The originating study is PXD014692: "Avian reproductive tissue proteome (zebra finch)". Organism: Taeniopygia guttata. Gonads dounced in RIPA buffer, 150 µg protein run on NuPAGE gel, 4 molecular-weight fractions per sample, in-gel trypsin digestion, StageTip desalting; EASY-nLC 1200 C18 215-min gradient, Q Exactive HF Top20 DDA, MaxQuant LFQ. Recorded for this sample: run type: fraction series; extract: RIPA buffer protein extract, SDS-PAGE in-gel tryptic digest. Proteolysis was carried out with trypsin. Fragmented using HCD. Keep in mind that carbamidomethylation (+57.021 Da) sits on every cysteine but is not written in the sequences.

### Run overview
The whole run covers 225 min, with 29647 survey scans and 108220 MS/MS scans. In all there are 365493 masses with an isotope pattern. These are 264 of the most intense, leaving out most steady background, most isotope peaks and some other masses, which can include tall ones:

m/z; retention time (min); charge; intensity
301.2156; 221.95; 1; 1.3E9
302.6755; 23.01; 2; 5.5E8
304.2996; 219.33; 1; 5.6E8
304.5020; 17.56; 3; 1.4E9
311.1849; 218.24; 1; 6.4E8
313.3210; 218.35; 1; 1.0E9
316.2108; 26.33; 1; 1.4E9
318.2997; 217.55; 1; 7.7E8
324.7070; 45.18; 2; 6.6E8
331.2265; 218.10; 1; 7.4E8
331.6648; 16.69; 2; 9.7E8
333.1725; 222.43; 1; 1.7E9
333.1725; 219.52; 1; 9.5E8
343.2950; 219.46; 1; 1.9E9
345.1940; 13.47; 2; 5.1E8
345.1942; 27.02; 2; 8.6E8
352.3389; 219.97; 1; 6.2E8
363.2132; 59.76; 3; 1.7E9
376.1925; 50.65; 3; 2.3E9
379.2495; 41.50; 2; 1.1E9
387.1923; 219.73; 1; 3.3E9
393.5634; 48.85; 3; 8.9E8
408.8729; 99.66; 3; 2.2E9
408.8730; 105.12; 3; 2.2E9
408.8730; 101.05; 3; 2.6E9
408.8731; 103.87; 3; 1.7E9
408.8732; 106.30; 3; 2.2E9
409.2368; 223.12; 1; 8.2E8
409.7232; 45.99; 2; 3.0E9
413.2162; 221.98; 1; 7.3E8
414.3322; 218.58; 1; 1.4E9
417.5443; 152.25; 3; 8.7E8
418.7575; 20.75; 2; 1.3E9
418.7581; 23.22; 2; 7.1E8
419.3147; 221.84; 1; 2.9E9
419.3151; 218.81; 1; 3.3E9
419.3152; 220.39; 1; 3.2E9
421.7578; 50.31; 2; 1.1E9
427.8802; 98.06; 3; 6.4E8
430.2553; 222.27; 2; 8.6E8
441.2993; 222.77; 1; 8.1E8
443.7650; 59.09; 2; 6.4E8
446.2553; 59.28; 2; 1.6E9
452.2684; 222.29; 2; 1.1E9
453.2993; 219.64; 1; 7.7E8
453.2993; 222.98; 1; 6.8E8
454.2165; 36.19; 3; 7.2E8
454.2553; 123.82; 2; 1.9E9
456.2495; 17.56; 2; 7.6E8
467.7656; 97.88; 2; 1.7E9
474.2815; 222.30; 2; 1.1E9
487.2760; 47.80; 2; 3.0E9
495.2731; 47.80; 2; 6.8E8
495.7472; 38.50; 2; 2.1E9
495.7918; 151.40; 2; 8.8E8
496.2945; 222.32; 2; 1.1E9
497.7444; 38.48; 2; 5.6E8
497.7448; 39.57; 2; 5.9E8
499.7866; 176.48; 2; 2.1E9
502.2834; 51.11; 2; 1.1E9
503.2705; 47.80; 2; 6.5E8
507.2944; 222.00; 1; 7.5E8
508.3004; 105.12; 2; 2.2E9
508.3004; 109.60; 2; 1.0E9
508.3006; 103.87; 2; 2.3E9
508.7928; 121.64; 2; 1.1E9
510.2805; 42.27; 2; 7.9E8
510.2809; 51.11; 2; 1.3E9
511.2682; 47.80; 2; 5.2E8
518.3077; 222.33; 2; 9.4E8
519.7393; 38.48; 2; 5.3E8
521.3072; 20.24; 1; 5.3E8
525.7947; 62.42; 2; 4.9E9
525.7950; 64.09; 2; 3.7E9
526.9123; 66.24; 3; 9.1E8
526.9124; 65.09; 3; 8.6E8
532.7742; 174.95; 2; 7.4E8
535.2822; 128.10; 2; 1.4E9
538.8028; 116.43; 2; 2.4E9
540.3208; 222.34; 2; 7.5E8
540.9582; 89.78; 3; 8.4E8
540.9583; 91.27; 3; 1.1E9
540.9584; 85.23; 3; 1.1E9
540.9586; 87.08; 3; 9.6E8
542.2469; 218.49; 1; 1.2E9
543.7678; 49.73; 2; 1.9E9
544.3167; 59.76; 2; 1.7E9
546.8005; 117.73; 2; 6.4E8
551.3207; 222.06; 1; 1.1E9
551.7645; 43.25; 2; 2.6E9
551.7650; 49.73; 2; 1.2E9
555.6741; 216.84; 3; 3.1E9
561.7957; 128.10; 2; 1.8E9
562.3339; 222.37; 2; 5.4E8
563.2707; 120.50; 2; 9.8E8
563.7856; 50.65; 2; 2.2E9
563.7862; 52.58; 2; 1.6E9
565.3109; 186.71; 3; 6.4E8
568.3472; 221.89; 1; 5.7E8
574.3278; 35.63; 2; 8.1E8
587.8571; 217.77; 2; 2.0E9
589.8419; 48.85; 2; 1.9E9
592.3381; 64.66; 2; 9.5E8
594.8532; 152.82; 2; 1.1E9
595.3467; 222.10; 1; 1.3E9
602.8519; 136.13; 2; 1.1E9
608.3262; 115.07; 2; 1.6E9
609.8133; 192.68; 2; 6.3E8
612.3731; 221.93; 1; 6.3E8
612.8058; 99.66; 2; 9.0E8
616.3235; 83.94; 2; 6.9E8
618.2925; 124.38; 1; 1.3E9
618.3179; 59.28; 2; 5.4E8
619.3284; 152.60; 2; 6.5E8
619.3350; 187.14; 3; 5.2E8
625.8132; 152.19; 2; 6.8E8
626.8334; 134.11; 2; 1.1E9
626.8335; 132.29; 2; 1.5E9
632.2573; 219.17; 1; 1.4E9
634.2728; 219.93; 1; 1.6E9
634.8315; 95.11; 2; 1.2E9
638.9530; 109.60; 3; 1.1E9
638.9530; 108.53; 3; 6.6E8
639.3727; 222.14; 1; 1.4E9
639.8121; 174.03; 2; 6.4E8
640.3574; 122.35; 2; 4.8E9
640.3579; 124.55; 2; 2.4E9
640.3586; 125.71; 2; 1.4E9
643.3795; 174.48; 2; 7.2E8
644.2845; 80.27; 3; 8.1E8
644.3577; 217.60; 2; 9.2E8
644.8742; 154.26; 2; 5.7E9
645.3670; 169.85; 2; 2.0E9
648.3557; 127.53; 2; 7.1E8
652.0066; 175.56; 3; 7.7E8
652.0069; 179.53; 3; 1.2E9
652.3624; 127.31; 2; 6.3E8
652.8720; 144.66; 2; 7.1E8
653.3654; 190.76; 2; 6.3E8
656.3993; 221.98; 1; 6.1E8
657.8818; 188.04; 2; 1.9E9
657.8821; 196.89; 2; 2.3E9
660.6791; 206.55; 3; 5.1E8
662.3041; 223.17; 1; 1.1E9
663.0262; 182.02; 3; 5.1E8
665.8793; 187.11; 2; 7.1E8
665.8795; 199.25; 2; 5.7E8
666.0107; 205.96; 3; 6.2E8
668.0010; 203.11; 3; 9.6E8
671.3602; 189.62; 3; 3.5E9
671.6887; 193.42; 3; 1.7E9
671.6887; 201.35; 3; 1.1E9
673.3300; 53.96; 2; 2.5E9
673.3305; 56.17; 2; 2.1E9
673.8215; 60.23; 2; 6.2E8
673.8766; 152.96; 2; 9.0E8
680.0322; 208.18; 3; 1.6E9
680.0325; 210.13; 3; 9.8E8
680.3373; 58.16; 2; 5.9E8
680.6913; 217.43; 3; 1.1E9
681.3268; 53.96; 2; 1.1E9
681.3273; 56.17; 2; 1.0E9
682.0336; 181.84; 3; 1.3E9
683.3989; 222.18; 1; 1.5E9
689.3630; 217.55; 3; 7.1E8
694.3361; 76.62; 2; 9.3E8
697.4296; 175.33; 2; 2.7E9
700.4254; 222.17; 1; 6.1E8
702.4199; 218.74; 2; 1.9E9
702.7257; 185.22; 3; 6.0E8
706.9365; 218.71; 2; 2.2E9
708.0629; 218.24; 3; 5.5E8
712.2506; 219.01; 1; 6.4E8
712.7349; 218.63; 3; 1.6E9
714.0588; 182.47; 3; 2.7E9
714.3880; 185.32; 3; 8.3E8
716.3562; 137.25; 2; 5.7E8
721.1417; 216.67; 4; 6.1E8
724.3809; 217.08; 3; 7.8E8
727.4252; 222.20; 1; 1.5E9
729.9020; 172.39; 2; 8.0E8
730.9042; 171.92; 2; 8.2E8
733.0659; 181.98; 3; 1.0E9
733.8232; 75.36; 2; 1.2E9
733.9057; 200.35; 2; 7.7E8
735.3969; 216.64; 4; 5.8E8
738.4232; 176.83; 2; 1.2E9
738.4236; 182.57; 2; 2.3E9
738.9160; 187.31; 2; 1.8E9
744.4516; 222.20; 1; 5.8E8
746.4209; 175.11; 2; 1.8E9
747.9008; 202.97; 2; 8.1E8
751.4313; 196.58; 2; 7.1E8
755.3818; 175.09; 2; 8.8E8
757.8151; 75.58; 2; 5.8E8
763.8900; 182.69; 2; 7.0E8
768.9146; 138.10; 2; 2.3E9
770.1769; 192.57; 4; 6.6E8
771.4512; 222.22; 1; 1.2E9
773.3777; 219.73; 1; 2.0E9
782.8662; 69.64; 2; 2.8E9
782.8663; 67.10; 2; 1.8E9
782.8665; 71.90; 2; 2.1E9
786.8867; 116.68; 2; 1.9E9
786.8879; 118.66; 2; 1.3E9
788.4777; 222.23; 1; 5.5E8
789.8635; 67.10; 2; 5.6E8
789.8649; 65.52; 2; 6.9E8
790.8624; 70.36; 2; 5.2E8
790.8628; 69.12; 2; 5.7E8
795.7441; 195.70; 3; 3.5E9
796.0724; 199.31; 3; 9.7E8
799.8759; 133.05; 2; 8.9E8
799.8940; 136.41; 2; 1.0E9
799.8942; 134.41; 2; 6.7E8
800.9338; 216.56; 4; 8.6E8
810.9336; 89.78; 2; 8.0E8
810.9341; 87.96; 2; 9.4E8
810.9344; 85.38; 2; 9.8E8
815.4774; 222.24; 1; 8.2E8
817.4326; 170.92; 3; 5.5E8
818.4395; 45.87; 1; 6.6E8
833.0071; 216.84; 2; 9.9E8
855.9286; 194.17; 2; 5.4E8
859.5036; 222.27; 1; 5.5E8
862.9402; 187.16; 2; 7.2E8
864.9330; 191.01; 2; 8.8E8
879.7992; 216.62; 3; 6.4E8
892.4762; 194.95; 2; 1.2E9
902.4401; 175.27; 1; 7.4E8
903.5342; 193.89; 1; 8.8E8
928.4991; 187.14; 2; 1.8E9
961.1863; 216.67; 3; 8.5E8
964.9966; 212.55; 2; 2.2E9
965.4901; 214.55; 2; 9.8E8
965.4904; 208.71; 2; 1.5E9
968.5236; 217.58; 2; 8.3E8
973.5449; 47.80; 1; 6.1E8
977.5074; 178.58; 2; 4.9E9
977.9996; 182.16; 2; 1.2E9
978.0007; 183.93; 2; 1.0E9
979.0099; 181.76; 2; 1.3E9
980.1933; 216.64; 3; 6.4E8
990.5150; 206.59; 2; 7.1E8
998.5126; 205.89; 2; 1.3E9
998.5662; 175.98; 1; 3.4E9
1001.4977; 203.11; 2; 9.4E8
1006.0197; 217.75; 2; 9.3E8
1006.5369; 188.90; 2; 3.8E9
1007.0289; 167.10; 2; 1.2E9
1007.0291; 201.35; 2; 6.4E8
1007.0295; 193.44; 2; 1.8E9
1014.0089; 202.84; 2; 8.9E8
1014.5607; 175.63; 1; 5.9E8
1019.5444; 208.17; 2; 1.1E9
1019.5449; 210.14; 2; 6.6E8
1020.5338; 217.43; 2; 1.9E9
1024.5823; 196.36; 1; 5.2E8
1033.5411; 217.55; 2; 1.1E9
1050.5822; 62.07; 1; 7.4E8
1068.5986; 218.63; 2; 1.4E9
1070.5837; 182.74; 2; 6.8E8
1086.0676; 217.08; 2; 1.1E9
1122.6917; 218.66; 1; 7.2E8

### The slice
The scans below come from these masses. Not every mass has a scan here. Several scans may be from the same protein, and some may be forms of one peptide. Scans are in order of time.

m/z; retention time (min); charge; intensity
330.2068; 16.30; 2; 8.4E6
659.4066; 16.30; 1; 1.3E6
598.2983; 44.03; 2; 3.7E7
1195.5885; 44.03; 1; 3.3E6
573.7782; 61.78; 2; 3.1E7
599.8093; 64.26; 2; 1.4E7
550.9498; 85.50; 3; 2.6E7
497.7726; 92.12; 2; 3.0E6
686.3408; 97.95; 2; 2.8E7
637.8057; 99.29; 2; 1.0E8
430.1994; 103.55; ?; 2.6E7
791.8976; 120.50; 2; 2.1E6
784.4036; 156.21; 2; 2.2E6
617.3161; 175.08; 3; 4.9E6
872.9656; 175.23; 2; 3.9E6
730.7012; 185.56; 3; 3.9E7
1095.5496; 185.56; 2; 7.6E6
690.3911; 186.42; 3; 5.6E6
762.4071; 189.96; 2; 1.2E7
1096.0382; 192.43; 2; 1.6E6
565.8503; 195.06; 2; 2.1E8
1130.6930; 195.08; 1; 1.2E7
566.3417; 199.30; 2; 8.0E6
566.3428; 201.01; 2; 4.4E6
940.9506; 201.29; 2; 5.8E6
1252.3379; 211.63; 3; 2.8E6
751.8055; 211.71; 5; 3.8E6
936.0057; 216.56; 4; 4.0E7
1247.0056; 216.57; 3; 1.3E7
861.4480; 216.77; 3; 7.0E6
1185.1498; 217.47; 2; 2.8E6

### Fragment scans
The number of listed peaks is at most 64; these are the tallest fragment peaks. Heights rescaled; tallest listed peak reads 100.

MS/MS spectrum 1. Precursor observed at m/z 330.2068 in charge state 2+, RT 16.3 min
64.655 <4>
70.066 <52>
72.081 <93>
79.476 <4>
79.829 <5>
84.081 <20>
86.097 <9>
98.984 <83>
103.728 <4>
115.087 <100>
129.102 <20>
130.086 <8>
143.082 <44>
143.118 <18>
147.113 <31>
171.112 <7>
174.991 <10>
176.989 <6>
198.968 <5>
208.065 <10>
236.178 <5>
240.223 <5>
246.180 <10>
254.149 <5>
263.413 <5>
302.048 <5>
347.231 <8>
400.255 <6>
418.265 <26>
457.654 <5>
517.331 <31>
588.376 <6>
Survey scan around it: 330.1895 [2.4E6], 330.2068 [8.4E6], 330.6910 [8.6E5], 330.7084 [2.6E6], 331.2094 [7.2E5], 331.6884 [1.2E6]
Ranked matches: {"AAVATVK": "very high"}
From: ATP synthase F1 subunit epsilon (ATP5F1E, B5KFF4)
Fragment assignments: 72.081 imm(V), 84.081 imm(K-NH3), 115.087 a2, 129.102 y1-H2O, 130.086 y1-NH3, 143.082 b2, 143.118 AV-CO internal, 147.113 y1, 171.112 AV internal, 246.180 y2, 347.231 y3, 400.255 y4-H2O, 418.265 y4, 517.331 y5, 588.376 y6

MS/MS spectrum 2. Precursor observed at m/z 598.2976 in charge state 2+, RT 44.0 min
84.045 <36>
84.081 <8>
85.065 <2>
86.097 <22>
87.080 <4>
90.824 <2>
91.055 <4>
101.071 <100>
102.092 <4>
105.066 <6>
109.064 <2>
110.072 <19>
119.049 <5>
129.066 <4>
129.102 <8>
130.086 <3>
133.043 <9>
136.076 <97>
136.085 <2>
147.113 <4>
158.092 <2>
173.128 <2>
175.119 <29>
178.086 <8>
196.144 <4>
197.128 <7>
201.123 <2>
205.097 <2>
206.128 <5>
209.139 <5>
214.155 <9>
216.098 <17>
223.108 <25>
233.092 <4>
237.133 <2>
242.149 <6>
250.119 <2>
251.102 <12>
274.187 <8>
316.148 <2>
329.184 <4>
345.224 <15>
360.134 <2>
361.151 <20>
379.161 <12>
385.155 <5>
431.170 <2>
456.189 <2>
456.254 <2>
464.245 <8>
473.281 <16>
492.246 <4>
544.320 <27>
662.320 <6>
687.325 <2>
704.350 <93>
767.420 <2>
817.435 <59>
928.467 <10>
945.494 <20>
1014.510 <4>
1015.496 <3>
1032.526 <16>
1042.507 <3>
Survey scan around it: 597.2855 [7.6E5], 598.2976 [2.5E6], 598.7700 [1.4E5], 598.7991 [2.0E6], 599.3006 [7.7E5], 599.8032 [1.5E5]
Ranked matches: {"YSQICAQAVR": "very high"}
From: ATP synthase F1 subunit epsilon (ATP5F1E, B5KFF4)
Fragment assignments: 84.045 imm(Q-NH3), 86.097 imm(L/I), 101.071 imm(Q), 133.043 imm(C(cam)), 136.076 imm(Y), 158.092 y1-NH3, 175.119 y1, 214.155 QI-CO internal, 216.098 SQ internal, 223.108 a2, 233.092 b2-H2O, 242.149 QI internal, 251.102 b2, 274.187 y2, 329.184 SQI internal, 345.224 y3, 360.134 CAQ internal, 361.151 b3-H2O, 379.161 b3, 431.170 CAQA internal, 456.254 y4-NH3, 473.281 y4, 492.246 b4, 544.320 y5, 687.325 y6-NH3, 704.350 y6, 817.435 y7, 928.467 y8-NH3, 945.494 y8, 1014.510 y9-H2O, 1015.496 y9-NH3, 1032.526 y9

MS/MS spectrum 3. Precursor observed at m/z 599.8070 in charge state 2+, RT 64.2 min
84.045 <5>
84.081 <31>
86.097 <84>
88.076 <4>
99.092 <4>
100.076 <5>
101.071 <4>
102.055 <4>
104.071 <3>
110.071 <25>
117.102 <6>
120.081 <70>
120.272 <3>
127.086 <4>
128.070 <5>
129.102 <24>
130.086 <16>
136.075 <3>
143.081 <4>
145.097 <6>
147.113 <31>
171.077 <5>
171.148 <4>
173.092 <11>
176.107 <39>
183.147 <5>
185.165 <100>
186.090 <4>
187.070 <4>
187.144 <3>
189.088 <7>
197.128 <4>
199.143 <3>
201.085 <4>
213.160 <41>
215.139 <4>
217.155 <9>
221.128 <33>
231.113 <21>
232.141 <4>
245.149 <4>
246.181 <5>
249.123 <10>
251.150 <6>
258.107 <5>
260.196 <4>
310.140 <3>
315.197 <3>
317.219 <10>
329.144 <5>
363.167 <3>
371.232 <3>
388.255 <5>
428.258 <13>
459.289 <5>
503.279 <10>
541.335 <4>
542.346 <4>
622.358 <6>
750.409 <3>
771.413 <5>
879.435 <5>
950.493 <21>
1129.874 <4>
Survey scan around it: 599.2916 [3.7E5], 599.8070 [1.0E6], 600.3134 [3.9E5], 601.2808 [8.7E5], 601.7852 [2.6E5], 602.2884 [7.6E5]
Ranked matches: {"FTAEQYAQIK": "very high"}
From: Putative protein-lysine deacylase ABHD14B (ABHD14B, H0Z7K6)
Fragment assignments: 84.045 imm(E-H2O), 84.081 imm(K-NH3), 86.097 imm(L/I), 101.071 imm(Q), 102.055 imm(E), 120.081 imm(F), 129.102 y1-H2O, 130.086 y1-NH3, 136.075 imm(Y), 147.113 y1, 221.128 a2, 231.113 b2-H2O, 249.123 b2, 260.196 y2, 329.144 AEQ internal, 363.167 QYA internal, 371.232 y3-NH3, 388.255 y3, 459.289 y4, 622.358 y5, 750.409 y6, 950.493 y8

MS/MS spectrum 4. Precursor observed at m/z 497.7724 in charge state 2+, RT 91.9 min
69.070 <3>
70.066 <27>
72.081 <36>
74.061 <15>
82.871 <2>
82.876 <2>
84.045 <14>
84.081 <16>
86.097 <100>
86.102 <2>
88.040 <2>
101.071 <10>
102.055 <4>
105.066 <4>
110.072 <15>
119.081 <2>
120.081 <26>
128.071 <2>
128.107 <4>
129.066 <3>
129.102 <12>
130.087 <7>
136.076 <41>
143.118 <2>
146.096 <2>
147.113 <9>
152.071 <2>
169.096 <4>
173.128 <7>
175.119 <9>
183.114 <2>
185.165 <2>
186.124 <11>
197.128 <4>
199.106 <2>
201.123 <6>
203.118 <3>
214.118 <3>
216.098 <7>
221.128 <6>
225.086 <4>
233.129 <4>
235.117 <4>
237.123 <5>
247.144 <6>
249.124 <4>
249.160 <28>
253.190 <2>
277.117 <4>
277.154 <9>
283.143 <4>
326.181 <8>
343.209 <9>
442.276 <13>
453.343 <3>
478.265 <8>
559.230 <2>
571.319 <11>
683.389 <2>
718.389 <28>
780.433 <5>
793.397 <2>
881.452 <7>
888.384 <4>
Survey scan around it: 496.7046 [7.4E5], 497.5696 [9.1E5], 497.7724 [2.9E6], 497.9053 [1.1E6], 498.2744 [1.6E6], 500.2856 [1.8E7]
Ranked matches: {"IYFEVPAR": "very high"}
From: THUMP domain containing 3 (THUMPD3, H0ZJK0)
Fragment assignments: 70.066 imm(P), 72.081 imm(V), 84.045 imm(E-H2O), 86.097 imm(L/I), 102.055 imm(E), 120.081 imm(F), 136.076 imm(Y), 169.096 PA internal, 175.119 y1, 197.128 VP internal, 249.124 FE-CO internal, 249.160 a2, 277.117 FE internal, 277.154 b2, 326.181 y3-NH3, 343.209 y3, 442.276 y4, 571.319 y5, 718.389 y6, 881.452 y7

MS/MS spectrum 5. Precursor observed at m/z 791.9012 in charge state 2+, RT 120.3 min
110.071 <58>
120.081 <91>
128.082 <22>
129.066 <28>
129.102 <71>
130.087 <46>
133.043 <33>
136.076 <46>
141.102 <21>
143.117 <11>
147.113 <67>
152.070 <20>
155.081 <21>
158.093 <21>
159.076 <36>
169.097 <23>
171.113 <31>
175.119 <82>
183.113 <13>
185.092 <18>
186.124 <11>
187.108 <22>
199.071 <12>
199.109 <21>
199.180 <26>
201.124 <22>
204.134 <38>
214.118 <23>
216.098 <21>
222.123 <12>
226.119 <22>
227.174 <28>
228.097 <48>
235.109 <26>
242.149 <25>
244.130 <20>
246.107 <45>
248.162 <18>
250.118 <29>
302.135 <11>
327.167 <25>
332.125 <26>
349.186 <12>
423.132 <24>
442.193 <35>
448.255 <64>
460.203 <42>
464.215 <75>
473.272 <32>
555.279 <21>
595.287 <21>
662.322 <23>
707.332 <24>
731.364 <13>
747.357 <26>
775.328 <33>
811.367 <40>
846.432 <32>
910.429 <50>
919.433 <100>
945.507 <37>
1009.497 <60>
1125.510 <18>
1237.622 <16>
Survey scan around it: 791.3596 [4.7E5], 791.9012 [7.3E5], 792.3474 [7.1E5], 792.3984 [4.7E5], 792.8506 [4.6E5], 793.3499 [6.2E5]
Ranked matches: {"TGSVDIVVTDM[+15.9949]PFGK at M+1": "very high"}
From: THUMP domain containing 3 (THUMPD3, H0ZJK0)
Fragment assignments: 120.081 imm(F), 129.102 y1-H2O, 130.087 y1-NH3, 147.113 y1, 159.076 b2, 186.124 y2-H2O, 187.108 y2-NH3, 204.134 y2, 226.119 GSV-H2O internal, 228.097 b3-H2O, 244.130 GSV internal, 246.107 b3, 302.135 SVD internal, 327.167 b4-H2O, 442.193 b5-H2O, 448.255 y4, 460.203 b5, 555.279 b6-H2O, 595.287 y5, 811.367 y7, 846.432 y8-CH4SO, 910.429 y8, 945.507 y9-CH4SO, 1009.497 y9, 1237.622 y11

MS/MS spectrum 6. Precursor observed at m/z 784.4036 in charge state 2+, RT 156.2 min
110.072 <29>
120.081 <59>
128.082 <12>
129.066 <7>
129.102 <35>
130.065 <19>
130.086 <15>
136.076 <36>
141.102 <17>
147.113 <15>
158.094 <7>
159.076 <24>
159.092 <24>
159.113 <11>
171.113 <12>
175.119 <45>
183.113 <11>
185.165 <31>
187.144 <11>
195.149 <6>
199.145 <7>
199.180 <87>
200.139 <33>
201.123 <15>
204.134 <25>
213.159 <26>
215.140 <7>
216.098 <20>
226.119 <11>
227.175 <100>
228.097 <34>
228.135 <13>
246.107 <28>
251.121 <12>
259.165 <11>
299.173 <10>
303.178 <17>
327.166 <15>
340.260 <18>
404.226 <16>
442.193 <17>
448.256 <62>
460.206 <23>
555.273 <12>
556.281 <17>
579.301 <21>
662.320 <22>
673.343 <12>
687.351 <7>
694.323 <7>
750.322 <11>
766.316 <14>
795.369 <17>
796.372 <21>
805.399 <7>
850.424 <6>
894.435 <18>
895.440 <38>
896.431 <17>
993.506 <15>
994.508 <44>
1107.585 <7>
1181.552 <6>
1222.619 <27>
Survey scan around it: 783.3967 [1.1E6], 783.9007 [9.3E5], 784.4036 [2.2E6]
Ranked matches: {"TGSVDIVVTDMPFGK at M+2": "very high"}
From: THUMP domain containing 3 (THUMPD3, H0ZJK0)
Fragment assignments: 120.081 imm(F), 129.102 y1-H2O, 130.086 y1-NH3, 147.113 y1, 159.076 b2, 204.134 y2, 228.097 b3-H2O, 246.107 b3, 327.166 b4-H2O, 442.193 b5-H2O, 448.256 y4, 460.206 b5, 555.273 b6-H2O, 556.281 b6-H2O iso1, 579.301 y5, 694.323 y6, 795.369 y7, 796.372 y7 iso1, 894.435 y8, 895.440 y8 iso1, 993.506 y9, 994.508 y9 iso1

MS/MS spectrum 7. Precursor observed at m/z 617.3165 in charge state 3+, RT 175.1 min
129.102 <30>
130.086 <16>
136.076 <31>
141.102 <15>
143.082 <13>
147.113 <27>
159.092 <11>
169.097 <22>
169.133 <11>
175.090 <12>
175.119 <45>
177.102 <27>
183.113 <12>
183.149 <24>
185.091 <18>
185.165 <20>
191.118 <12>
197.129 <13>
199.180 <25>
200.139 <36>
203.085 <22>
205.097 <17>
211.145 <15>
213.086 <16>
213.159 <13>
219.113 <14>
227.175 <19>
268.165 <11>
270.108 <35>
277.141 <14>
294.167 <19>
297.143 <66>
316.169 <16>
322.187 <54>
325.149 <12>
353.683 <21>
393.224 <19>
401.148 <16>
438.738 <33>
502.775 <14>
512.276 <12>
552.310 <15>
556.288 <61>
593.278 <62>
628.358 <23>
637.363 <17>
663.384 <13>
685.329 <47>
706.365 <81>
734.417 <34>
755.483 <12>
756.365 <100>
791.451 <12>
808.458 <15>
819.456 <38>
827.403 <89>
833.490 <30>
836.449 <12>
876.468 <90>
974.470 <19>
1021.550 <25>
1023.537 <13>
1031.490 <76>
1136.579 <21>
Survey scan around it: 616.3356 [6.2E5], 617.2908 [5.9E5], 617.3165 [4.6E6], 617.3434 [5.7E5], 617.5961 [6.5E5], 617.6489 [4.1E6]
Ranked matches: {"HRPSDLLGFAAEYFAR": "very high"}
From: cAMP-dependent protein kinase type II-alpha regulatory subunit (PRKAR2A, H0ZFR7)
Fragment assignments: 136.076 imm(Y), 143.082 AA internal, 175.119 y1, 177.102 GF-CO internal, 185.091 PS internal, 191.118 FA-CO internal, 199.180 LL-CO internal, 205.097 GF internal, 219.113 FA internal, 227.175 LL internal, 277.141 b2-NH3, 294.167 b2, 297.143 b5^2, 353.683 b6^2, 393.224 y3, 438.738 b8^2, 512.276 b9^2, 556.288 y4, 593.278 b5, 685.329 y5, 706.365 b6, 756.365 y6, 827.403 y7, 876.468 b8, 974.470 y8, 1023.537 b9, 1031.490 y9

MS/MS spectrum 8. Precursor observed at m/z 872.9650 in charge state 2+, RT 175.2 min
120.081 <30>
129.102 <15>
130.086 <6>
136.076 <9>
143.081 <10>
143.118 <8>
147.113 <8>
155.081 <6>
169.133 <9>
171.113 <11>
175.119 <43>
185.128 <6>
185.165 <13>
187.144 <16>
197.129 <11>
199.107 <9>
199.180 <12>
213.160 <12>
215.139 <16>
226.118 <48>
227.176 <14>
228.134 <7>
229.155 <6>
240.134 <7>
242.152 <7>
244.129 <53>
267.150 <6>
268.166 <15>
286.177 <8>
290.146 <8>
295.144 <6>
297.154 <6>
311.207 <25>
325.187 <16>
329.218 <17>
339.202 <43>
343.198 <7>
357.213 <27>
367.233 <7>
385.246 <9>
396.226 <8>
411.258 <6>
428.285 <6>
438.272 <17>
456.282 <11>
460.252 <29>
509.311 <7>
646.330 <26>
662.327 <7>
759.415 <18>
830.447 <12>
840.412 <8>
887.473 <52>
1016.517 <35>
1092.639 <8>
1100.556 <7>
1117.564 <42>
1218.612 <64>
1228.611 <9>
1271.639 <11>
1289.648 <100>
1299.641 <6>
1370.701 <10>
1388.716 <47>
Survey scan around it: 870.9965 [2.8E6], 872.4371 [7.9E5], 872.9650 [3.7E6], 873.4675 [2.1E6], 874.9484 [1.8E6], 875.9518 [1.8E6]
Ranked matches: {"AATIVATTEGALWGLDR": "very high"}
From: cAMP-dependent protein kinase type II-alpha regulatory subunit (PRKAR2A, H0ZFR7)
Fragment assignments: 143.081 b2, 143.118 VA-CO internal, 171.113 VA internal, 175.119 y1, 185.128 AL internal, 185.165 IV-CO internal, 187.144 TI-CO internal, 197.129 TI-H2O internal, 213.160 IV internal, 215.139 TI internal, 226.118 b3-H2O, 242.152 GAL internal, 244.129 b3, 268.166 ATI-H2O internal, 286.177 ATI internal, 290.146 y2, 329.218 a4, 339.202 b4-H2O, 357.213 b4, 385.246 ATIV internal, 428.285 a5, 438.272 b5-H2O, 456.282 b5, 460.252 y4, 509.311 b6-H2O, 646.330 y5, 759.415 y6, 830.447 y7, 887.473 y8, 1016.517 y9, 1117.564 y10, 1218.612 y11, 1271.639 y12-H2O, 1289.648 y12, 1370.701 y13-H2O, 1388.716 y13

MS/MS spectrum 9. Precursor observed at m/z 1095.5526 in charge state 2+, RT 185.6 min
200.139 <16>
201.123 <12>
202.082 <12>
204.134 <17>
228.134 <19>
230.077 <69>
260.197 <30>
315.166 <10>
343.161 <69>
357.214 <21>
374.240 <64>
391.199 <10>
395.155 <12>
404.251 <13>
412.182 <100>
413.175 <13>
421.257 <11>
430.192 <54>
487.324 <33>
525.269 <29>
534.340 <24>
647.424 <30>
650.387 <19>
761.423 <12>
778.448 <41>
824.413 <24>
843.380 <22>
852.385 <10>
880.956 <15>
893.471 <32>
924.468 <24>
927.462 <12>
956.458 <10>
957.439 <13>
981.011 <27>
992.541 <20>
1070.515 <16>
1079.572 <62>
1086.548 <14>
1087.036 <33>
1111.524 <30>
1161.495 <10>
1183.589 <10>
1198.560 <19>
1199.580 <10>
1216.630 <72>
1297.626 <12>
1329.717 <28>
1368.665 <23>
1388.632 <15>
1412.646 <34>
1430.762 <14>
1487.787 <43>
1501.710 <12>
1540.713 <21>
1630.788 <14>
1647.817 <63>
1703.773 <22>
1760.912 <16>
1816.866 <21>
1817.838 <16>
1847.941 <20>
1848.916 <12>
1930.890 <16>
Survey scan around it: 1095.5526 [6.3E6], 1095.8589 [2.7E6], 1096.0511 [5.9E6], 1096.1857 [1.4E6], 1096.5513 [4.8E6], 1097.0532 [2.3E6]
Ranked matches: {"NDLSICGTLHSVDQYLNIK": "very high"}
From: U6 snRNA-associated Sm-like protein LSm2 (A0A674GK97)
Fragment assignments: 200.139 LN-CO internal, 201.123 LS internal, 202.082 a2, 228.134 LN internal, 230.077 b2, 260.197 y2, 315.166 a3, 343.161 b3, 357.214 y3-NH3, 374.240 y3, 391.199 YLN internal, 412.182 b4-H2O, 430.192 b4, 487.324 y4, 525.269 b5-H2O, 650.387 y5, 761.423 y6-NH3, 778.448 y6, 824.413 y14^2, 852.385 b15^2, 880.956 y15^2, 893.471 y7, 924.468 y16^2, 956.458 b9-H2O, 957.439 b9-NH3, 981.011 y17^2, 992.541 y8, 1079.572 y9, 1086.548 precursor-H2O^2, 1087.036 precursor-NH3^2, 1111.524 b10, 1198.560 b11, 1216.630 y10, 1297.626 b12, 1329.717 y11, 1412.646 b13, 1430.762 y12, 1487.787 y13, 1540.713 b14, 1630.788 y14-NH3, 1647.817 y14, 1703.773 b15, 1760.912 y15, 1816.866 b16, 1847.941 y16, 1930.890 b17

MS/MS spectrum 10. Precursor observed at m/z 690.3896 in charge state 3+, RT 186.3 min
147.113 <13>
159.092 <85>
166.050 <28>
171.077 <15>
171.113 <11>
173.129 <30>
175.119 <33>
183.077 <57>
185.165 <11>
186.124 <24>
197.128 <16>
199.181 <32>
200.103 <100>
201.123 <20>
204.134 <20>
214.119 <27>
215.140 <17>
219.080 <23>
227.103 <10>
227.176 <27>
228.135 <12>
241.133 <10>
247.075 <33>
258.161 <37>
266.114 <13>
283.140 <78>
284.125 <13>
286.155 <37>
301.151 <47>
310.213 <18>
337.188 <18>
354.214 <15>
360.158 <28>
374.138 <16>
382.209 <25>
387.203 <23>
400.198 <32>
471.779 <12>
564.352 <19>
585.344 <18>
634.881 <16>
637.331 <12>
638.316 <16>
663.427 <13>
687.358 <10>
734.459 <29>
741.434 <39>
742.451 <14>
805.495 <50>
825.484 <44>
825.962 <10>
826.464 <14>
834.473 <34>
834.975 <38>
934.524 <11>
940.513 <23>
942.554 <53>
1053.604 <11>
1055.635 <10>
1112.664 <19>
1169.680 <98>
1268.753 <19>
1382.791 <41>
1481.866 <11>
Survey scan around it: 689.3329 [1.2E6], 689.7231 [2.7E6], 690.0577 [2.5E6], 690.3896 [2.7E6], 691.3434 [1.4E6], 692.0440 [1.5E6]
Ranked matches: {"AQTVWVNVGGLHAAVYLLR at M+2": "very high"}
From: THUMP domain containing 3 (THUMPD3, H0ZJK0)
Fragment assignments: 159.092 imm(W), 171.113 GL internal, 173.129 TV-CO internal, 175.119 y1, 183.077 b2-NH3, 186.124 VN-CO internal, 199.181 LL-CO internal, 200.103 b2, 201.123 TV internal, 214.119 VN internal, 227.176 LL internal, 228.135 GGL internal, 258.161 VW-CO internal, 283.140 b3-H2O, 284.125 b3-NH3, 286.155 VW internal, 301.151 b3, 382.209 b4-H2O, 387.203 TVW internal, 400.198 WVN internal, 471.779 y8^2, 564.352 y4, 585.344 y11^2, 634.881 y12^2, 734.459 y6, 741.434 y14^2, 805.495 y7, 825.962 y15-NH3^2, 826.464 y15-NH3^2 iso1, 834.473 y15^2, 834.975 y15^2 iso1, 934.524 y17^2, 942.554 y8, 1055.635 y9, 1112.664 y10, 1169.680 y11, 1268.753 y12, 1382.791 y13, 1481.866 y14

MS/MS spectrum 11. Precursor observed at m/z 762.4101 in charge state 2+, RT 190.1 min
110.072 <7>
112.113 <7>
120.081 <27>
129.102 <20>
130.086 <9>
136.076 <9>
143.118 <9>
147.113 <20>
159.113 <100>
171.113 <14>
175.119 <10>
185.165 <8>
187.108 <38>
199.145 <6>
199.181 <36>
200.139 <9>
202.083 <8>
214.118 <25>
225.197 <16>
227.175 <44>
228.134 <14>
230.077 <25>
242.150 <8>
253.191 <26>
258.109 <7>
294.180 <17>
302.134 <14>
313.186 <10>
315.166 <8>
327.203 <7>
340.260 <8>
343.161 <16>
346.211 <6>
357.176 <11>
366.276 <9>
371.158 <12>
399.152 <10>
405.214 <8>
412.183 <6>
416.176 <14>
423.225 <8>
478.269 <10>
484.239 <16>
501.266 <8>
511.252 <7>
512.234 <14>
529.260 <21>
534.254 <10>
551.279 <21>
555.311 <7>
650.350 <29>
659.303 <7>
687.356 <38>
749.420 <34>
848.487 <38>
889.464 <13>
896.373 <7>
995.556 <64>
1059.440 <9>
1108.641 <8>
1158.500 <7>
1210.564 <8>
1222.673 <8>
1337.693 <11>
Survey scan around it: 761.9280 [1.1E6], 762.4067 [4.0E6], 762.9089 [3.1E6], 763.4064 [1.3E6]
Ranked matches: {"SVDNLFVVVQEFK": "very high"}
From: THUMP domain containing 3 (THUMPD3, H0ZJK0)
Fragment assignments: 120.081 imm(F), 129.102 y1-H2O, 130.086 y1-NH3, 147.113 y1, 159.113 a2, 187.108 b2, 199.145 VV internal, 200.139 NL-CO internal, 202.083 DN-CO internal, 228.134 NL internal, 230.077 DN internal, 258.109 QE internal, 294.180 y2, 302.134 b3, 327.203 VVQ internal, 343.161 DNL internal, 346.211 FVV internal, 357.176 VQE internal, 399.152 b4-NH3, 405.214 y3-H2O, 416.176 b4, 423.225 y3, 501.266 a5, 511.252 b5-H2O, 512.234 b5-NH3, 529.260 b5, 534.254 y4-NH3, 551.279 y4, 650.350 y5, 659.303 b6-NH3, 749.420 y6, 848.487 y7, 995.556 y8, 1108.641 y9, 1222.673 y10, 1337.693 y11

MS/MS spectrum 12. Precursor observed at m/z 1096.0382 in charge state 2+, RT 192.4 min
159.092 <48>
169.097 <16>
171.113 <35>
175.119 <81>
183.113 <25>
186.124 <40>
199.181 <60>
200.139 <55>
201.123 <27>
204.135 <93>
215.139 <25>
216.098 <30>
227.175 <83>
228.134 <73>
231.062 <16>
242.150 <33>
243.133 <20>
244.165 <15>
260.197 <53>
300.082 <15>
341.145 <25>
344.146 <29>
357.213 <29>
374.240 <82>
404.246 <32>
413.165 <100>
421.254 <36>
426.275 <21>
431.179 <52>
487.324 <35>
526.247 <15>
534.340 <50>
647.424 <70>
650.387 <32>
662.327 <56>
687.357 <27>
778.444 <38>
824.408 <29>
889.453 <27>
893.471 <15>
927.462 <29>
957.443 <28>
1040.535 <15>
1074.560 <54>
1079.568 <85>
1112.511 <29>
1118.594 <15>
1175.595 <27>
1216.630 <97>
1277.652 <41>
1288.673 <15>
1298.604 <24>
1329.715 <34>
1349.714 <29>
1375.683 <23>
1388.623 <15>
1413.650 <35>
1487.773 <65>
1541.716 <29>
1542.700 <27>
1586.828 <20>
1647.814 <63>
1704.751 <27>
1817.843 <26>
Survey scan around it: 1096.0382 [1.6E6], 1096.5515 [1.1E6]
Compared with scan 9, the neutral mass is about 0.97 Da heavier. The peaks in common include that scan's y6, y7, y9, y10, y11, y13, y14 and y14^2. Moved by the same mass: that scan's b10 to 1112.511, b12 to 1298.604, b15 to 1704.751, b16 to 1817.843.
Ranked matches: {"N[+0.9840]DLSICGTLHSVDQYLNIK": "very high"}
From: U6 snRNA-associated Sm-like protein LSm2 (A0A674GK97)
Fragment assignments: 183.113 LS-H2O internal, 200.139 LN-CO internal, 201.123 LS internal, 215.139 TL internal, 228.134 LN internal, 231.062 b2, 260.197 y2, 344.146 b3, 357.213 y3-NH3, 374.240 y3, 413.165 b4-H2O, 431.179 b4, 487.324 y4, 526.247 b5-H2O, 650.387 y5, 778.444 y6, 824.408 y14^2, 893.471 y7, 957.443 b9-H2O, 1079.568 y9, 1112.511 b10, 1216.630 y10, 1298.604 b12, 1329.715 y11, 1487.773 y13, 1647.814 y14, 1704.751 b15, 1817.843 b16

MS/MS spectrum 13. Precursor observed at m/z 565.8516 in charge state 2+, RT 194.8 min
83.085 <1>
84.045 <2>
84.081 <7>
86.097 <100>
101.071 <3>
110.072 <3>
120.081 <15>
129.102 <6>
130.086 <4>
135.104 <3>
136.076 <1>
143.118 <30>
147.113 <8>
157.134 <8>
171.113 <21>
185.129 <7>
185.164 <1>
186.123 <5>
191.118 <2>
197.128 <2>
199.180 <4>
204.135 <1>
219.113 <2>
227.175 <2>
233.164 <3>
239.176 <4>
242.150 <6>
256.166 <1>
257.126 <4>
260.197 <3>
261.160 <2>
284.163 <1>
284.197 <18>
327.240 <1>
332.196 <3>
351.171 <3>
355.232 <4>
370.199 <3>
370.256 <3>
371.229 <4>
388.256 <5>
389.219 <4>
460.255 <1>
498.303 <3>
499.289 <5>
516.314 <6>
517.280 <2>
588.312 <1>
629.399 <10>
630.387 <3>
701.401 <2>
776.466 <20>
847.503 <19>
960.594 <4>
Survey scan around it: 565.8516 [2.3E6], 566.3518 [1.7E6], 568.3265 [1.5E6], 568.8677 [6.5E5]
Ranked matches: {"GLLAFLQQLK": "very high"}
From: Putative protein-lysine deacylase ABHD14B (ABHD14B, H0Z7K6)
Fragment assignments: 84.045 imm(Q-NH3), 84.081 imm(K-NH3), 86.097 imm(L/I), 101.071 imm(Q), 120.081 imm(F), 129.102 y1-H2O, 130.086 y1-NH3, 143.118 a2, 147.113 y1, 157.134 LA-CO internal, 171.113 b2, 185.129 LA internal, 191.118 AF-CO internal, 199.180 LL-CO internal, 219.113 AF internal, 227.175 LL internal, 233.164 FL-CO internal, 242.150 LQ internal, 257.126 QQ internal, 260.197 y2, 261.160 FL internal, 284.197 b3, 327.240 a4, 332.196 LAF internal, 355.232 b4, 371.229 y3-NH3, 388.256 y3, 389.219 FLQ internal, 460.255 AFLQ internal, 498.303 y4-H2O, 499.289 y4-NH3, 516.314 y4, 517.280 FLQQ internal, 629.399 y5, 776.466 y6, 847.503 y7, 960.594 y8

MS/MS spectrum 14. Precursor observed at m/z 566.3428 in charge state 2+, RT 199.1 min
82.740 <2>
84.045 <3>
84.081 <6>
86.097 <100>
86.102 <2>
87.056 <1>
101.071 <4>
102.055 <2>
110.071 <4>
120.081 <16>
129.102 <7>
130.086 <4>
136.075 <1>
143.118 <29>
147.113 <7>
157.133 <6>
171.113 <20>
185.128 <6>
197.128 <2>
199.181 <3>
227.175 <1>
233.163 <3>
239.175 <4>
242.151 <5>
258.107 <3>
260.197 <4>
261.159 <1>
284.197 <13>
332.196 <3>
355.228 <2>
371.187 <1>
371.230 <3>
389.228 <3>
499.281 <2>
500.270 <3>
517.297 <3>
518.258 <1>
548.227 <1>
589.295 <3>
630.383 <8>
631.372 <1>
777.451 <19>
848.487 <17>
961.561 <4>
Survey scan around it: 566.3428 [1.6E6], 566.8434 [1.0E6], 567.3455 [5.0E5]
Compared with scan 13, this peptide measures about 0.98 Da heavier. Shared peaks include scan 13's b2, b3, y1 and y2. Moved by the same mass: scan 13's y4 to 517.297, y5 to 630.383, y6 to 777.451, y7 to 848.487.
Ranked matches: {"GLLAFLQQ[+0.9840]LK": "moderate", "GLLAFLQ[+0.9840]QLK": "very low"}
Same sequence; the site is what is uncertain.
From: Putative protein-lysine deacylase ABHD14B (ABHD14B, H0Z7K6)
Fragment assignments (top candidate): 84.045 imm(Q-NH3), 84.081 imm(K-NH3), 86.097 imm(L/I), 101.071 imm(Q), 120.081 imm(F), 129.102 y1-H2O, 130.086 y1-NH3, 143.118 a2, 147.113 y1, 157.133 LA-CO internal, 171.113 b2, 185.128 LA internal, 199.181 LL-CO internal, 227.175 LL internal, 233.163 FL-CO internal, 242.151 LQ internal, 258.107 QQ[+0.9840] internal, 260.197 y2, 261.159 FL internal, 284.197 b3, 332.196 LAF internal, 371.230 y3-H2O, 389.228 y6^2, 500.270 y4-NH3, 517.297 y4, 518.258 FLQQ[+0.9840] internal, 630.383 y5, 777.451 y6, 848.487 y7

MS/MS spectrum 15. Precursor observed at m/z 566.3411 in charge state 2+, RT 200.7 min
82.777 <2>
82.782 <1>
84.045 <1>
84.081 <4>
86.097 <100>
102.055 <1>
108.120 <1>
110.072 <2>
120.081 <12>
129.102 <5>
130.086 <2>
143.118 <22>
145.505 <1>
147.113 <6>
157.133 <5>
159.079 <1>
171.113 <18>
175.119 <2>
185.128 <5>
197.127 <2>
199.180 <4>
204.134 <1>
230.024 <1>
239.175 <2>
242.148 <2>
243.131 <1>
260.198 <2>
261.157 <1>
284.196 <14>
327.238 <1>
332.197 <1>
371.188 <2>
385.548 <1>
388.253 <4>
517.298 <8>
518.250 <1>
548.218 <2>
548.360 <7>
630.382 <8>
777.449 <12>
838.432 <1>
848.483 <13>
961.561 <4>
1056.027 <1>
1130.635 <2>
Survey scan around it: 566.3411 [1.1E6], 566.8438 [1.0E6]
Against scan 13, this peptide measures about 0.98 Da heavier. Shared peaks include that scan's b2, b3, y1, y2 and y3. Shifted by that mass: that scan's y4 to 517.298, y5 to 630.382, y6 to 777.449, y7 to 848.483, y8 to 961.561.
Ranked matches: {"GLLAFLQ[+0.9840]QLK": "high"}
From: Putative protein-lysine deacylase ABHD14B (ABHD14B, H0Z7K6)
Fragment assignments: 84.045 imm(Q-NH3), 84.081 imm(K-NH3), 86.097 imm(L/I), 120.081 imm(F), 129.102 y1-H2O, 130.086 y1-NH3, 143.118 a2, 147.113 y1, 157.133 LA-CO internal, 171.113 b2, 185.128 LA internal, 242.148 QL internal, 260.198 y2, 261.157 FL internal, 284.196 b3, 332.197 LAF internal, 388.253 y3, 517.298 y4, 630.382 y5, 777.449 y6, 848.483 y7, 961.561 y8

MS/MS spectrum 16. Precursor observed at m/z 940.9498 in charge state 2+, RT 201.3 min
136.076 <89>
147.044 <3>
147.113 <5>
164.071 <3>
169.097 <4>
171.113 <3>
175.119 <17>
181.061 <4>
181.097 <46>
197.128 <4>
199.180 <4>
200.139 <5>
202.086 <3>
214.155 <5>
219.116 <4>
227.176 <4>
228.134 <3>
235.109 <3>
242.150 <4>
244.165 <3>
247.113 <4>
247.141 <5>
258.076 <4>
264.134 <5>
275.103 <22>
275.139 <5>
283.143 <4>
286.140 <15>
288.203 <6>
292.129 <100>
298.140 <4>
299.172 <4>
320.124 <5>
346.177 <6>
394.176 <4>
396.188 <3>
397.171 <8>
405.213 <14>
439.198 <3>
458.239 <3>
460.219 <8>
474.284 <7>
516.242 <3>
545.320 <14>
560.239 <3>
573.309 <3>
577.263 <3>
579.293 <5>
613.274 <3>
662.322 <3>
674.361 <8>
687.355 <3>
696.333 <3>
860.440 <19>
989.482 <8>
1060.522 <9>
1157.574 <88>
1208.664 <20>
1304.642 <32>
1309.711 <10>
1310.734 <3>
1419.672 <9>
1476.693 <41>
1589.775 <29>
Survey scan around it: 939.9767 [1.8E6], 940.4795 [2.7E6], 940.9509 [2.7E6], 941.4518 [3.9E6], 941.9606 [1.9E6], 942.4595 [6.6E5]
Ranked matches: {"YQIGDFPAEWEAWIR": "very high"}
From: NADH:ubiquinone oxidoreductase complex assembly factor 2 (NDUFAF2, H0YWW4)
Fragment assignments: 136.076 imm(Y), 169.097 PA internal, 171.113 IG internal, 175.119 y1, 214.155 QI-CO internal, 242.150 QI internal, 264.134 a2, 275.103 b2-NH3, 286.140 IGD internal, 288.203 y2, 292.129 b2, 298.140 PAE internal, 299.172 QIG internal, 320.124 GDF internal, 405.213 b3, 474.284 y3, 545.320 y4, 560.239 b5-NH3, 577.263 b5, 579.293 y9^2, 674.361 y5, 860.440 y6, 989.482 y7, 1060.522 y8, 1157.574 y9, 1304.642 y10, 1419.672 y11, 1476.693 y12, 1589.775 y13

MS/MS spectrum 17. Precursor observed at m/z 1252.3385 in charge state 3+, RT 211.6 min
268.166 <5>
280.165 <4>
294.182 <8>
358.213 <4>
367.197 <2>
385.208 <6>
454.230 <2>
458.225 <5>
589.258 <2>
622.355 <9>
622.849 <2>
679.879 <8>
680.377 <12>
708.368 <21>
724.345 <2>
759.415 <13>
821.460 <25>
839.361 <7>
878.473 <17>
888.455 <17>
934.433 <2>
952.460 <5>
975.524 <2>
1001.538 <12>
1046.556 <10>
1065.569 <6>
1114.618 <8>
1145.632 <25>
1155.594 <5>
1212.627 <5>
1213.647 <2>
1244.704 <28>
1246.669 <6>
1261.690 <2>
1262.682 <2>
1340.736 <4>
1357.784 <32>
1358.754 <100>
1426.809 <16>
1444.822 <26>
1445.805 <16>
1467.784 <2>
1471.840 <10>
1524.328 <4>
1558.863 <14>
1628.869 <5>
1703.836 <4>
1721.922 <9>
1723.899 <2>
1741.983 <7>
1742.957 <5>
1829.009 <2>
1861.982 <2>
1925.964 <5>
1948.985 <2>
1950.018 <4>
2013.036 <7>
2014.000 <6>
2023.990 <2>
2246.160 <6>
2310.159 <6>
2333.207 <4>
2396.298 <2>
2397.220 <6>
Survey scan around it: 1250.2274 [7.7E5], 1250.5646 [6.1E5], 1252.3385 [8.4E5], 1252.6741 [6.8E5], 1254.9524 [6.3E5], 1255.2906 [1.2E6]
Ranked matches: {"AVSEALHLGPAVVISPSLSGM[+15.9949]YSLPFLLEHSQLFK at M+1": "very high"}
From: Putative protein-lysine deacylase ABHD14B (ABHD14B, H0Z7K6)
Fragment assignments: 268.166 y4^2, 294.182 y2, 358.213 LPF internal, 385.208 ISPS internal, 458.225 b5, 622.355 y5, 622.849 b13^2, 679.879 y11^2, 680.377 a7, 708.368 b7, 759.415 y6, 821.460 b8, 878.473 b9, 888.455 y7, 975.524 b10, 1001.538 y8, 1046.556 b11, 1114.618 y9, 1145.632 b12, 1155.594 y20^2, 1244.704 b13, 1246.669 y22-H2O^2, 1261.690 y10, 1340.736 y11-H2O, 1357.784 b14, 1358.754 y11, 1426.809 b15-H2O, 1444.822 b15, 1471.840 y12, 1558.863 y13, 1721.922 y14, 1741.983 b18, 1829.009 b19, 1861.982 y16-CH4SO, 1925.964 y16, 2013.036 y17, 2310.159 y20, 2333.207 y21-CH4SO, 2397.220 y21

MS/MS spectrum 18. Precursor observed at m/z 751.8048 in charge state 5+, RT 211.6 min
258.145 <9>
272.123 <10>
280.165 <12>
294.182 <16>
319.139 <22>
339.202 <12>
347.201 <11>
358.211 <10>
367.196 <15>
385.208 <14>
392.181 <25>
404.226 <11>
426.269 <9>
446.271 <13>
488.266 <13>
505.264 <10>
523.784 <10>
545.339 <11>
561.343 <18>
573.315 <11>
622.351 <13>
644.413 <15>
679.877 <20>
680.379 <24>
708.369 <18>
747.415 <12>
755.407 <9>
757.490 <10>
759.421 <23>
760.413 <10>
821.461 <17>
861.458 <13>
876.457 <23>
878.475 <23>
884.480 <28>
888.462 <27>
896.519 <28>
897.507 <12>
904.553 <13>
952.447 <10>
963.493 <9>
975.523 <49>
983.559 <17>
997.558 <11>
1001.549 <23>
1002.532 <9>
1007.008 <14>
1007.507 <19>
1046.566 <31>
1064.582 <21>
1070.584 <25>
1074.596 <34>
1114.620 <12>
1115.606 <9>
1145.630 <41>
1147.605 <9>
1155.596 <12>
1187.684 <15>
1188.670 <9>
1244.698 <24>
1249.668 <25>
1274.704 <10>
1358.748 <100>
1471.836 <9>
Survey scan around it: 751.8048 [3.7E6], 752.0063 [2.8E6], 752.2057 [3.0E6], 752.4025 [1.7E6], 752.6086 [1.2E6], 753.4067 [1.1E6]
Ranked matches: {"AVSEALHLGPAVVISPSLSGM[+15.9949]YSLPFLLEHSQLFK at M+1": "very high"}
From: Putative protein-lysine deacylase ABHD14B (ABHD14B, H0Z7K6)
Fragment assignments: 258.145 b3, 272.123 SPS internal, 294.182 y2, 339.202 LGPA internal, 358.211 LPF internal, 385.208 ISPS internal, 488.266 b10^2, 523.784 b11^2, 573.315 b12^2, 622.351 y5, 679.877 y11^2, 680.379 y11^2 iso1, 708.369 b7, 759.421 y6, 821.461 b8, 861.458 y14^2, 878.475 b9, 888.462 y7, 963.493 y16^2, 975.523 b10, 1001.549 y8, 1007.008 y17^2, 1007.507 y17^2 iso1, 1046.566 b11, 1114.620 y9, 1145.630 b12, 1155.596 y20^2, 1244.698 b13, 1358.748 y11, 1471.836 y12

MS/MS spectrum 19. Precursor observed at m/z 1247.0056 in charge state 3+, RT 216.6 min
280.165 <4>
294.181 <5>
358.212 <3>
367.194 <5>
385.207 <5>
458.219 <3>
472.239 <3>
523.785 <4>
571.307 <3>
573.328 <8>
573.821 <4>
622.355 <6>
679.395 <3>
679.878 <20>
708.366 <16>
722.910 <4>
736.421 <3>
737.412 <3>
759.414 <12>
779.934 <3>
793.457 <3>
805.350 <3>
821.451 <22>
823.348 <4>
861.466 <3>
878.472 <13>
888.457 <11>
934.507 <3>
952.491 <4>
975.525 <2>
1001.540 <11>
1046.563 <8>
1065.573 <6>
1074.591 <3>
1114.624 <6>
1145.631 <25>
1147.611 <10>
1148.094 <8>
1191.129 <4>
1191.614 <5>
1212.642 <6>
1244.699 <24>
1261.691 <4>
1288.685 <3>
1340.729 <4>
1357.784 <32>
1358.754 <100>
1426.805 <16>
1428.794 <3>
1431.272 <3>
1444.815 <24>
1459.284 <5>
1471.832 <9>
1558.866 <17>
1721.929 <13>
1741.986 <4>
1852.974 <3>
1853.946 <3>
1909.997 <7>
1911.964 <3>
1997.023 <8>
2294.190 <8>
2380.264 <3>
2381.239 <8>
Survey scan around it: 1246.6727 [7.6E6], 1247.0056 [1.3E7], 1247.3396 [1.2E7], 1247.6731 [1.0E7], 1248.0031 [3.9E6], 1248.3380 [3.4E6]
Ranked matches: {"AVSEALHLGPAVVISPSLSGMYSLPFLLEHSQLFK at M+1": "very high"}
From: Putative protein-lysine deacylase ABHD14B (ABHD14B, H0Z7K6)
Fragment assignments: 294.181 y2, 358.212 LPF internal, 385.207 ISPS internal, 523.785 b11^2, 571.307 b6, 622.355 y5, 679.395 b14^2, 679.878 y11^2, 708.366 b7, 722.910 b15^2, 736.421 y12^2, 759.414 y6, 779.934 y13^2, 793.457 a8, 821.451 b8, 861.466 y14^2, 878.472 b9, 888.457 y7, 975.525 b10, 1001.540 y8, 1046.563 b11, 1114.624 y9, 1145.631 b12, 1244.699 b13, 1261.691 y10, 1288.685 y23-NH3^2, 1340.729 y11-H2O, 1357.784 b14, 1358.754 y11, 1426.805 b15-H2O, 1444.815 b15, 1459.284 y27^2, 1471.832 y12, 1558.866 y13, 1721.929 y14, 1741.986 b18, 1852.974 y15, 1909.997 y16, 1997.023 y17, 2294.190 y20, 2380.264 b24, 2381.239 y21

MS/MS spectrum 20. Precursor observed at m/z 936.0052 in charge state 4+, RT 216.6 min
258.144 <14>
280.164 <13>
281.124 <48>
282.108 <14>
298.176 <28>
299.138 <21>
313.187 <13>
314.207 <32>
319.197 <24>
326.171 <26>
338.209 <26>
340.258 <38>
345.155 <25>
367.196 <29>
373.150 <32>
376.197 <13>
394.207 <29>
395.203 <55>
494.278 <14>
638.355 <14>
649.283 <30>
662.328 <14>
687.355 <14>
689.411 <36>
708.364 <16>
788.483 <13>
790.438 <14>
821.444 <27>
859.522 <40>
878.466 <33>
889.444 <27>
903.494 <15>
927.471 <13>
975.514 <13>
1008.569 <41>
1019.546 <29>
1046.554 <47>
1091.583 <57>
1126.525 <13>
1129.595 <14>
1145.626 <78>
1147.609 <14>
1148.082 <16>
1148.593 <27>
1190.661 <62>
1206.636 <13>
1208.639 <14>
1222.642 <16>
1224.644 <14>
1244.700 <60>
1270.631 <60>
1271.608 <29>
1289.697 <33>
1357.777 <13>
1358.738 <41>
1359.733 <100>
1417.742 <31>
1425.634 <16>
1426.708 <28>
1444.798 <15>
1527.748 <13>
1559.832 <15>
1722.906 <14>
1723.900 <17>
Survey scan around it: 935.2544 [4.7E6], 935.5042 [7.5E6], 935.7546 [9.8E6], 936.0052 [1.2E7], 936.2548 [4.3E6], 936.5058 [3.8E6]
Ranked matches: {"AVSEALHLGPAVVISPSLSGMYSLPFLLEHSQ[+0.9840]LFK at M+2": "high"}
From: Putative protein-lysine deacylase ABHD14B (ABHD14B, H0Z7K6)
Fragment assignments: 258.144 b3, 280.164 ISP-H2O internal, 298.176 ISP internal, 708.364 b7, 821.444 b8, 878.466 b9, 889.444 y7, 927.471 y15^2, 975.514 b10, 1046.554 b11, 1145.626 b12, 1148.082 y20^2, 1148.593 y20^2 iso1, 1244.700 b13, 1357.777 b14, 1359.733 y11, 1444.798 b15, 1559.832 y13, 1722.906 y14, 1723.900 y14 iso1

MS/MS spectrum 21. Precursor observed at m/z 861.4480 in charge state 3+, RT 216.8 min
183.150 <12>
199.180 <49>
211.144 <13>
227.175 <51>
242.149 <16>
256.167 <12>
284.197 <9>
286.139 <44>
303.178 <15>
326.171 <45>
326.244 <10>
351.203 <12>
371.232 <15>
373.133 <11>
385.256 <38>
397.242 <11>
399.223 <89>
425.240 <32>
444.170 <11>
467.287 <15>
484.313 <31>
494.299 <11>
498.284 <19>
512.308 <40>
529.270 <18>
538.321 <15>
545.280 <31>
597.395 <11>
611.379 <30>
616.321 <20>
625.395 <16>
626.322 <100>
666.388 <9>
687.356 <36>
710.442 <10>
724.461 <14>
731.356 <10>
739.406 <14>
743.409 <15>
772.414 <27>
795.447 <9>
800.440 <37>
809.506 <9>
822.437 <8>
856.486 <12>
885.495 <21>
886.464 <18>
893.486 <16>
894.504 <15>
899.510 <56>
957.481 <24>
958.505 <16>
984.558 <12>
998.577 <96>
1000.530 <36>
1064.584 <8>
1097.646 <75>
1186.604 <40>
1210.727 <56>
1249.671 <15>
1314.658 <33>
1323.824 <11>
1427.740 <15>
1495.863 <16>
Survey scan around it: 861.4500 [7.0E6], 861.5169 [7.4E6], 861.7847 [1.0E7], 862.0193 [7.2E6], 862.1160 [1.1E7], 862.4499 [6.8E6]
Ranked matches: {"DSSTALGVPLDVIQWDICNLPLR": "high"}
From: THUMP domain containing 3 (THUMPD3, H0ZJK0)
Fragment assignments: 373.133 b4-H2O, 385.256 y3, 444.170 b5-H2O, 731.356 b8, 772.414 y6, 885.495 y7, 1000.530 y8, 1186.604 y9, 1314.658 y10, 1427.740 y11

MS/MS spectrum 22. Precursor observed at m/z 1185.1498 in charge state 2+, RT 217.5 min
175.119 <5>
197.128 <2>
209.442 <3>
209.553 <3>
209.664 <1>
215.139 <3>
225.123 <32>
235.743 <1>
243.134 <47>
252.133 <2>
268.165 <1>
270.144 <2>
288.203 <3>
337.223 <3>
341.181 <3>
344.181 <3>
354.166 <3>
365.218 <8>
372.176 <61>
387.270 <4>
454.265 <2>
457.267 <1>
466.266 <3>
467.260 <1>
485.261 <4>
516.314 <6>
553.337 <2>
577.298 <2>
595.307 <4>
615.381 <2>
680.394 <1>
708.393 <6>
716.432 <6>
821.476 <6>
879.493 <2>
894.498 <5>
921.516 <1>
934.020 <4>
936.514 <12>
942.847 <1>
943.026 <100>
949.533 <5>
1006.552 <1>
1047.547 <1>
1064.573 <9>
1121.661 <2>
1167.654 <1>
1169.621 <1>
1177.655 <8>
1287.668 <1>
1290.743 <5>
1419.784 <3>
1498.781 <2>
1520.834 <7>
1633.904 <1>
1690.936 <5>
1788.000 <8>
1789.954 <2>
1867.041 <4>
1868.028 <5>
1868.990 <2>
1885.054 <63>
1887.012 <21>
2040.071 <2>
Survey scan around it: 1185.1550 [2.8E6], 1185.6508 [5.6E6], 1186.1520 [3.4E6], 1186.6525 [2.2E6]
Ranked matches: {"[+42.0106]-SIEIPPGLTELLQGYTVEVLR": "very high"}
From: cAMP-dependent protein kinase type II-alpha regulatory subunit (PRKAR2A, H0ZFR7)
Fragment assignments: 175.119 y1, 215.139 a2, 225.123 b2-H2O, 243.134 b2, 252.133 PPG internal, 268.165 PGL internal, 288.203 y2, 344.181 a3, 354.166 b3-H2O, 365.218 IPPG internal, 372.176 b3, 387.270 y3, 457.267 a4, 466.266 PPGLT internal, 485.261 b4, 516.314 y4, 595.307 PPGLTE internal, 615.381 y5, 716.432 y6, 879.493 y7, 894.498 y16^2, 934.020 y17-H2O^2, 936.514 y8, 943.026 y17^2, 1047.547 y9-NH3, 1064.573 y9, 1177.655 y10, 1290.743 y11, 1419.784 y12, 1520.834 y13, 1633.904 y14, 1690.936 y15, 1788.000 y16, 1867.041 y17-H2O, 1868.028 y17-NH3, 1885.054 y17

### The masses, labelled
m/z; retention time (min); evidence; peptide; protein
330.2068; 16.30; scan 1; AAVATVK; ATP5F1E
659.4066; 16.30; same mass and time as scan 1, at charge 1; AAVATVK; ATP5F1E
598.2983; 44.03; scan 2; YSQICAQAVR; ATP5F1E
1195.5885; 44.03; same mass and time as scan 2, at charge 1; YSQICAQAVR; ATP5F1E
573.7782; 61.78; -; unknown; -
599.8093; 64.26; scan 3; FTAEQYAQIK; ABHD14B
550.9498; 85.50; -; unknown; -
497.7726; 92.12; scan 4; IYFEVPAR; THUMPD3
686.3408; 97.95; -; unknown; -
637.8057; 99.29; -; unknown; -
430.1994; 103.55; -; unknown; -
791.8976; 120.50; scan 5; TGSVDIVVTDM[+15.9949]PFGK at M+1; THUMPD3
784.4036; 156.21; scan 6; TGSVDIVVTDMPFGK at M+2; THUMPD3
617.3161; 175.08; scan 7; HRPSDLLGFAAEYFAR; PRKAR2A
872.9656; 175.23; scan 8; AATIVATTEGALWGLDR; PRKAR2A
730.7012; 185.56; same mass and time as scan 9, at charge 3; NDLSICGTLHSVDQYLNIK; U6 snRNA-associated Sm-like protein LSm2 (A0A674GK97)
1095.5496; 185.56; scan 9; NDLSICGTLHSVDQYLNIK; U6 snRNA-associated Sm-like protein LSm2 (A0A674GK97)
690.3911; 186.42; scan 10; AQTVWVNVGGLHAAVYLLR at M+2; THUMPD3
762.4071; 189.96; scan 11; SVDNLFVVVQEFK; THUMPD3
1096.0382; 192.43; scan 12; N[+0.9840]DLSICGTLHSVDQYLNIK; U6 snRNA-associated Sm-like protein LSm2 (A0A674GK97)
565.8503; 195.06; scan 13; GLLAFLQQLK; ABHD14B
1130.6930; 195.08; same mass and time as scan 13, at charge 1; GLLAFLQQLK; ABHD14B
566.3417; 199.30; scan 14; GLLAFLQQ[+0.9840]LK (site uncertain); ABHD14B
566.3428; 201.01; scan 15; GLLAFLQ[+0.9840]QLK; ABHD14B
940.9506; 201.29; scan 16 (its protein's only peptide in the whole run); YQIGDFPAEWEAWIR; NDUFAF2 (rests on one peptide)
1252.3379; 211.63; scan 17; AVSEALHLGPAVVISPSLSGM[+15.9949]YSLPFLLEHSQLFK at M+1; ABHD14B
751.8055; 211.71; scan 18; AVSEALHLGPAVVISPSLSGM[+15.9949]YSLPFLLEHSQLFK at M+1; ABHD14B
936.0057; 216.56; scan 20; AVSEALHLGPAVVISPSLSGMYSLPFLLEHSQ[+0.9840]LFK at M+2; ABHD14B
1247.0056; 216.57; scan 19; AVSEALHLGPAVVISPSLSGMYSLPFLLEHSQLFK at M+1; ABHD14B
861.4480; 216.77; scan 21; DSSTALGVPLDVIQWDICNLPLR; THUMPD3
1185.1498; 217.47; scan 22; [+42.0106]-SIEIPPGLTELLQGYTVEVLR; PRKAR2A

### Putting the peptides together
- Scans 1 and 2: 2 peptides of ATP synthase F1 subunit epsilon (ATP5F1E, B5KFF4). These scans cover residues 24-33 and 47-53 of its 60 residues.
- Scans 3, 13, 14, 15, 17, 18, 19 and 20: 3 peptides of Putative protein-lysine deacylase ABHD14B (ABHD14B, H0Z7K6). These scans cover residues 94-128, 141-150 and 201-210 of its 210 residues.
- Scans 4, 5, 6, 10, 11 and 21: 5 peptides of THUMP domain containing 3 (THUMPD3, H0ZJK0). These scans cover residues 62-69, 79-91, 378-415 and 469-487 of its 500 residues.
- Scans 7, 8 and 22: 3 peptides of cAMP-dependent protein kinase type II-alpha regulatory subunit (PRKAR2A, H0ZFR7). These scans cover residues 2-38 and 214-230 of its 399 residues.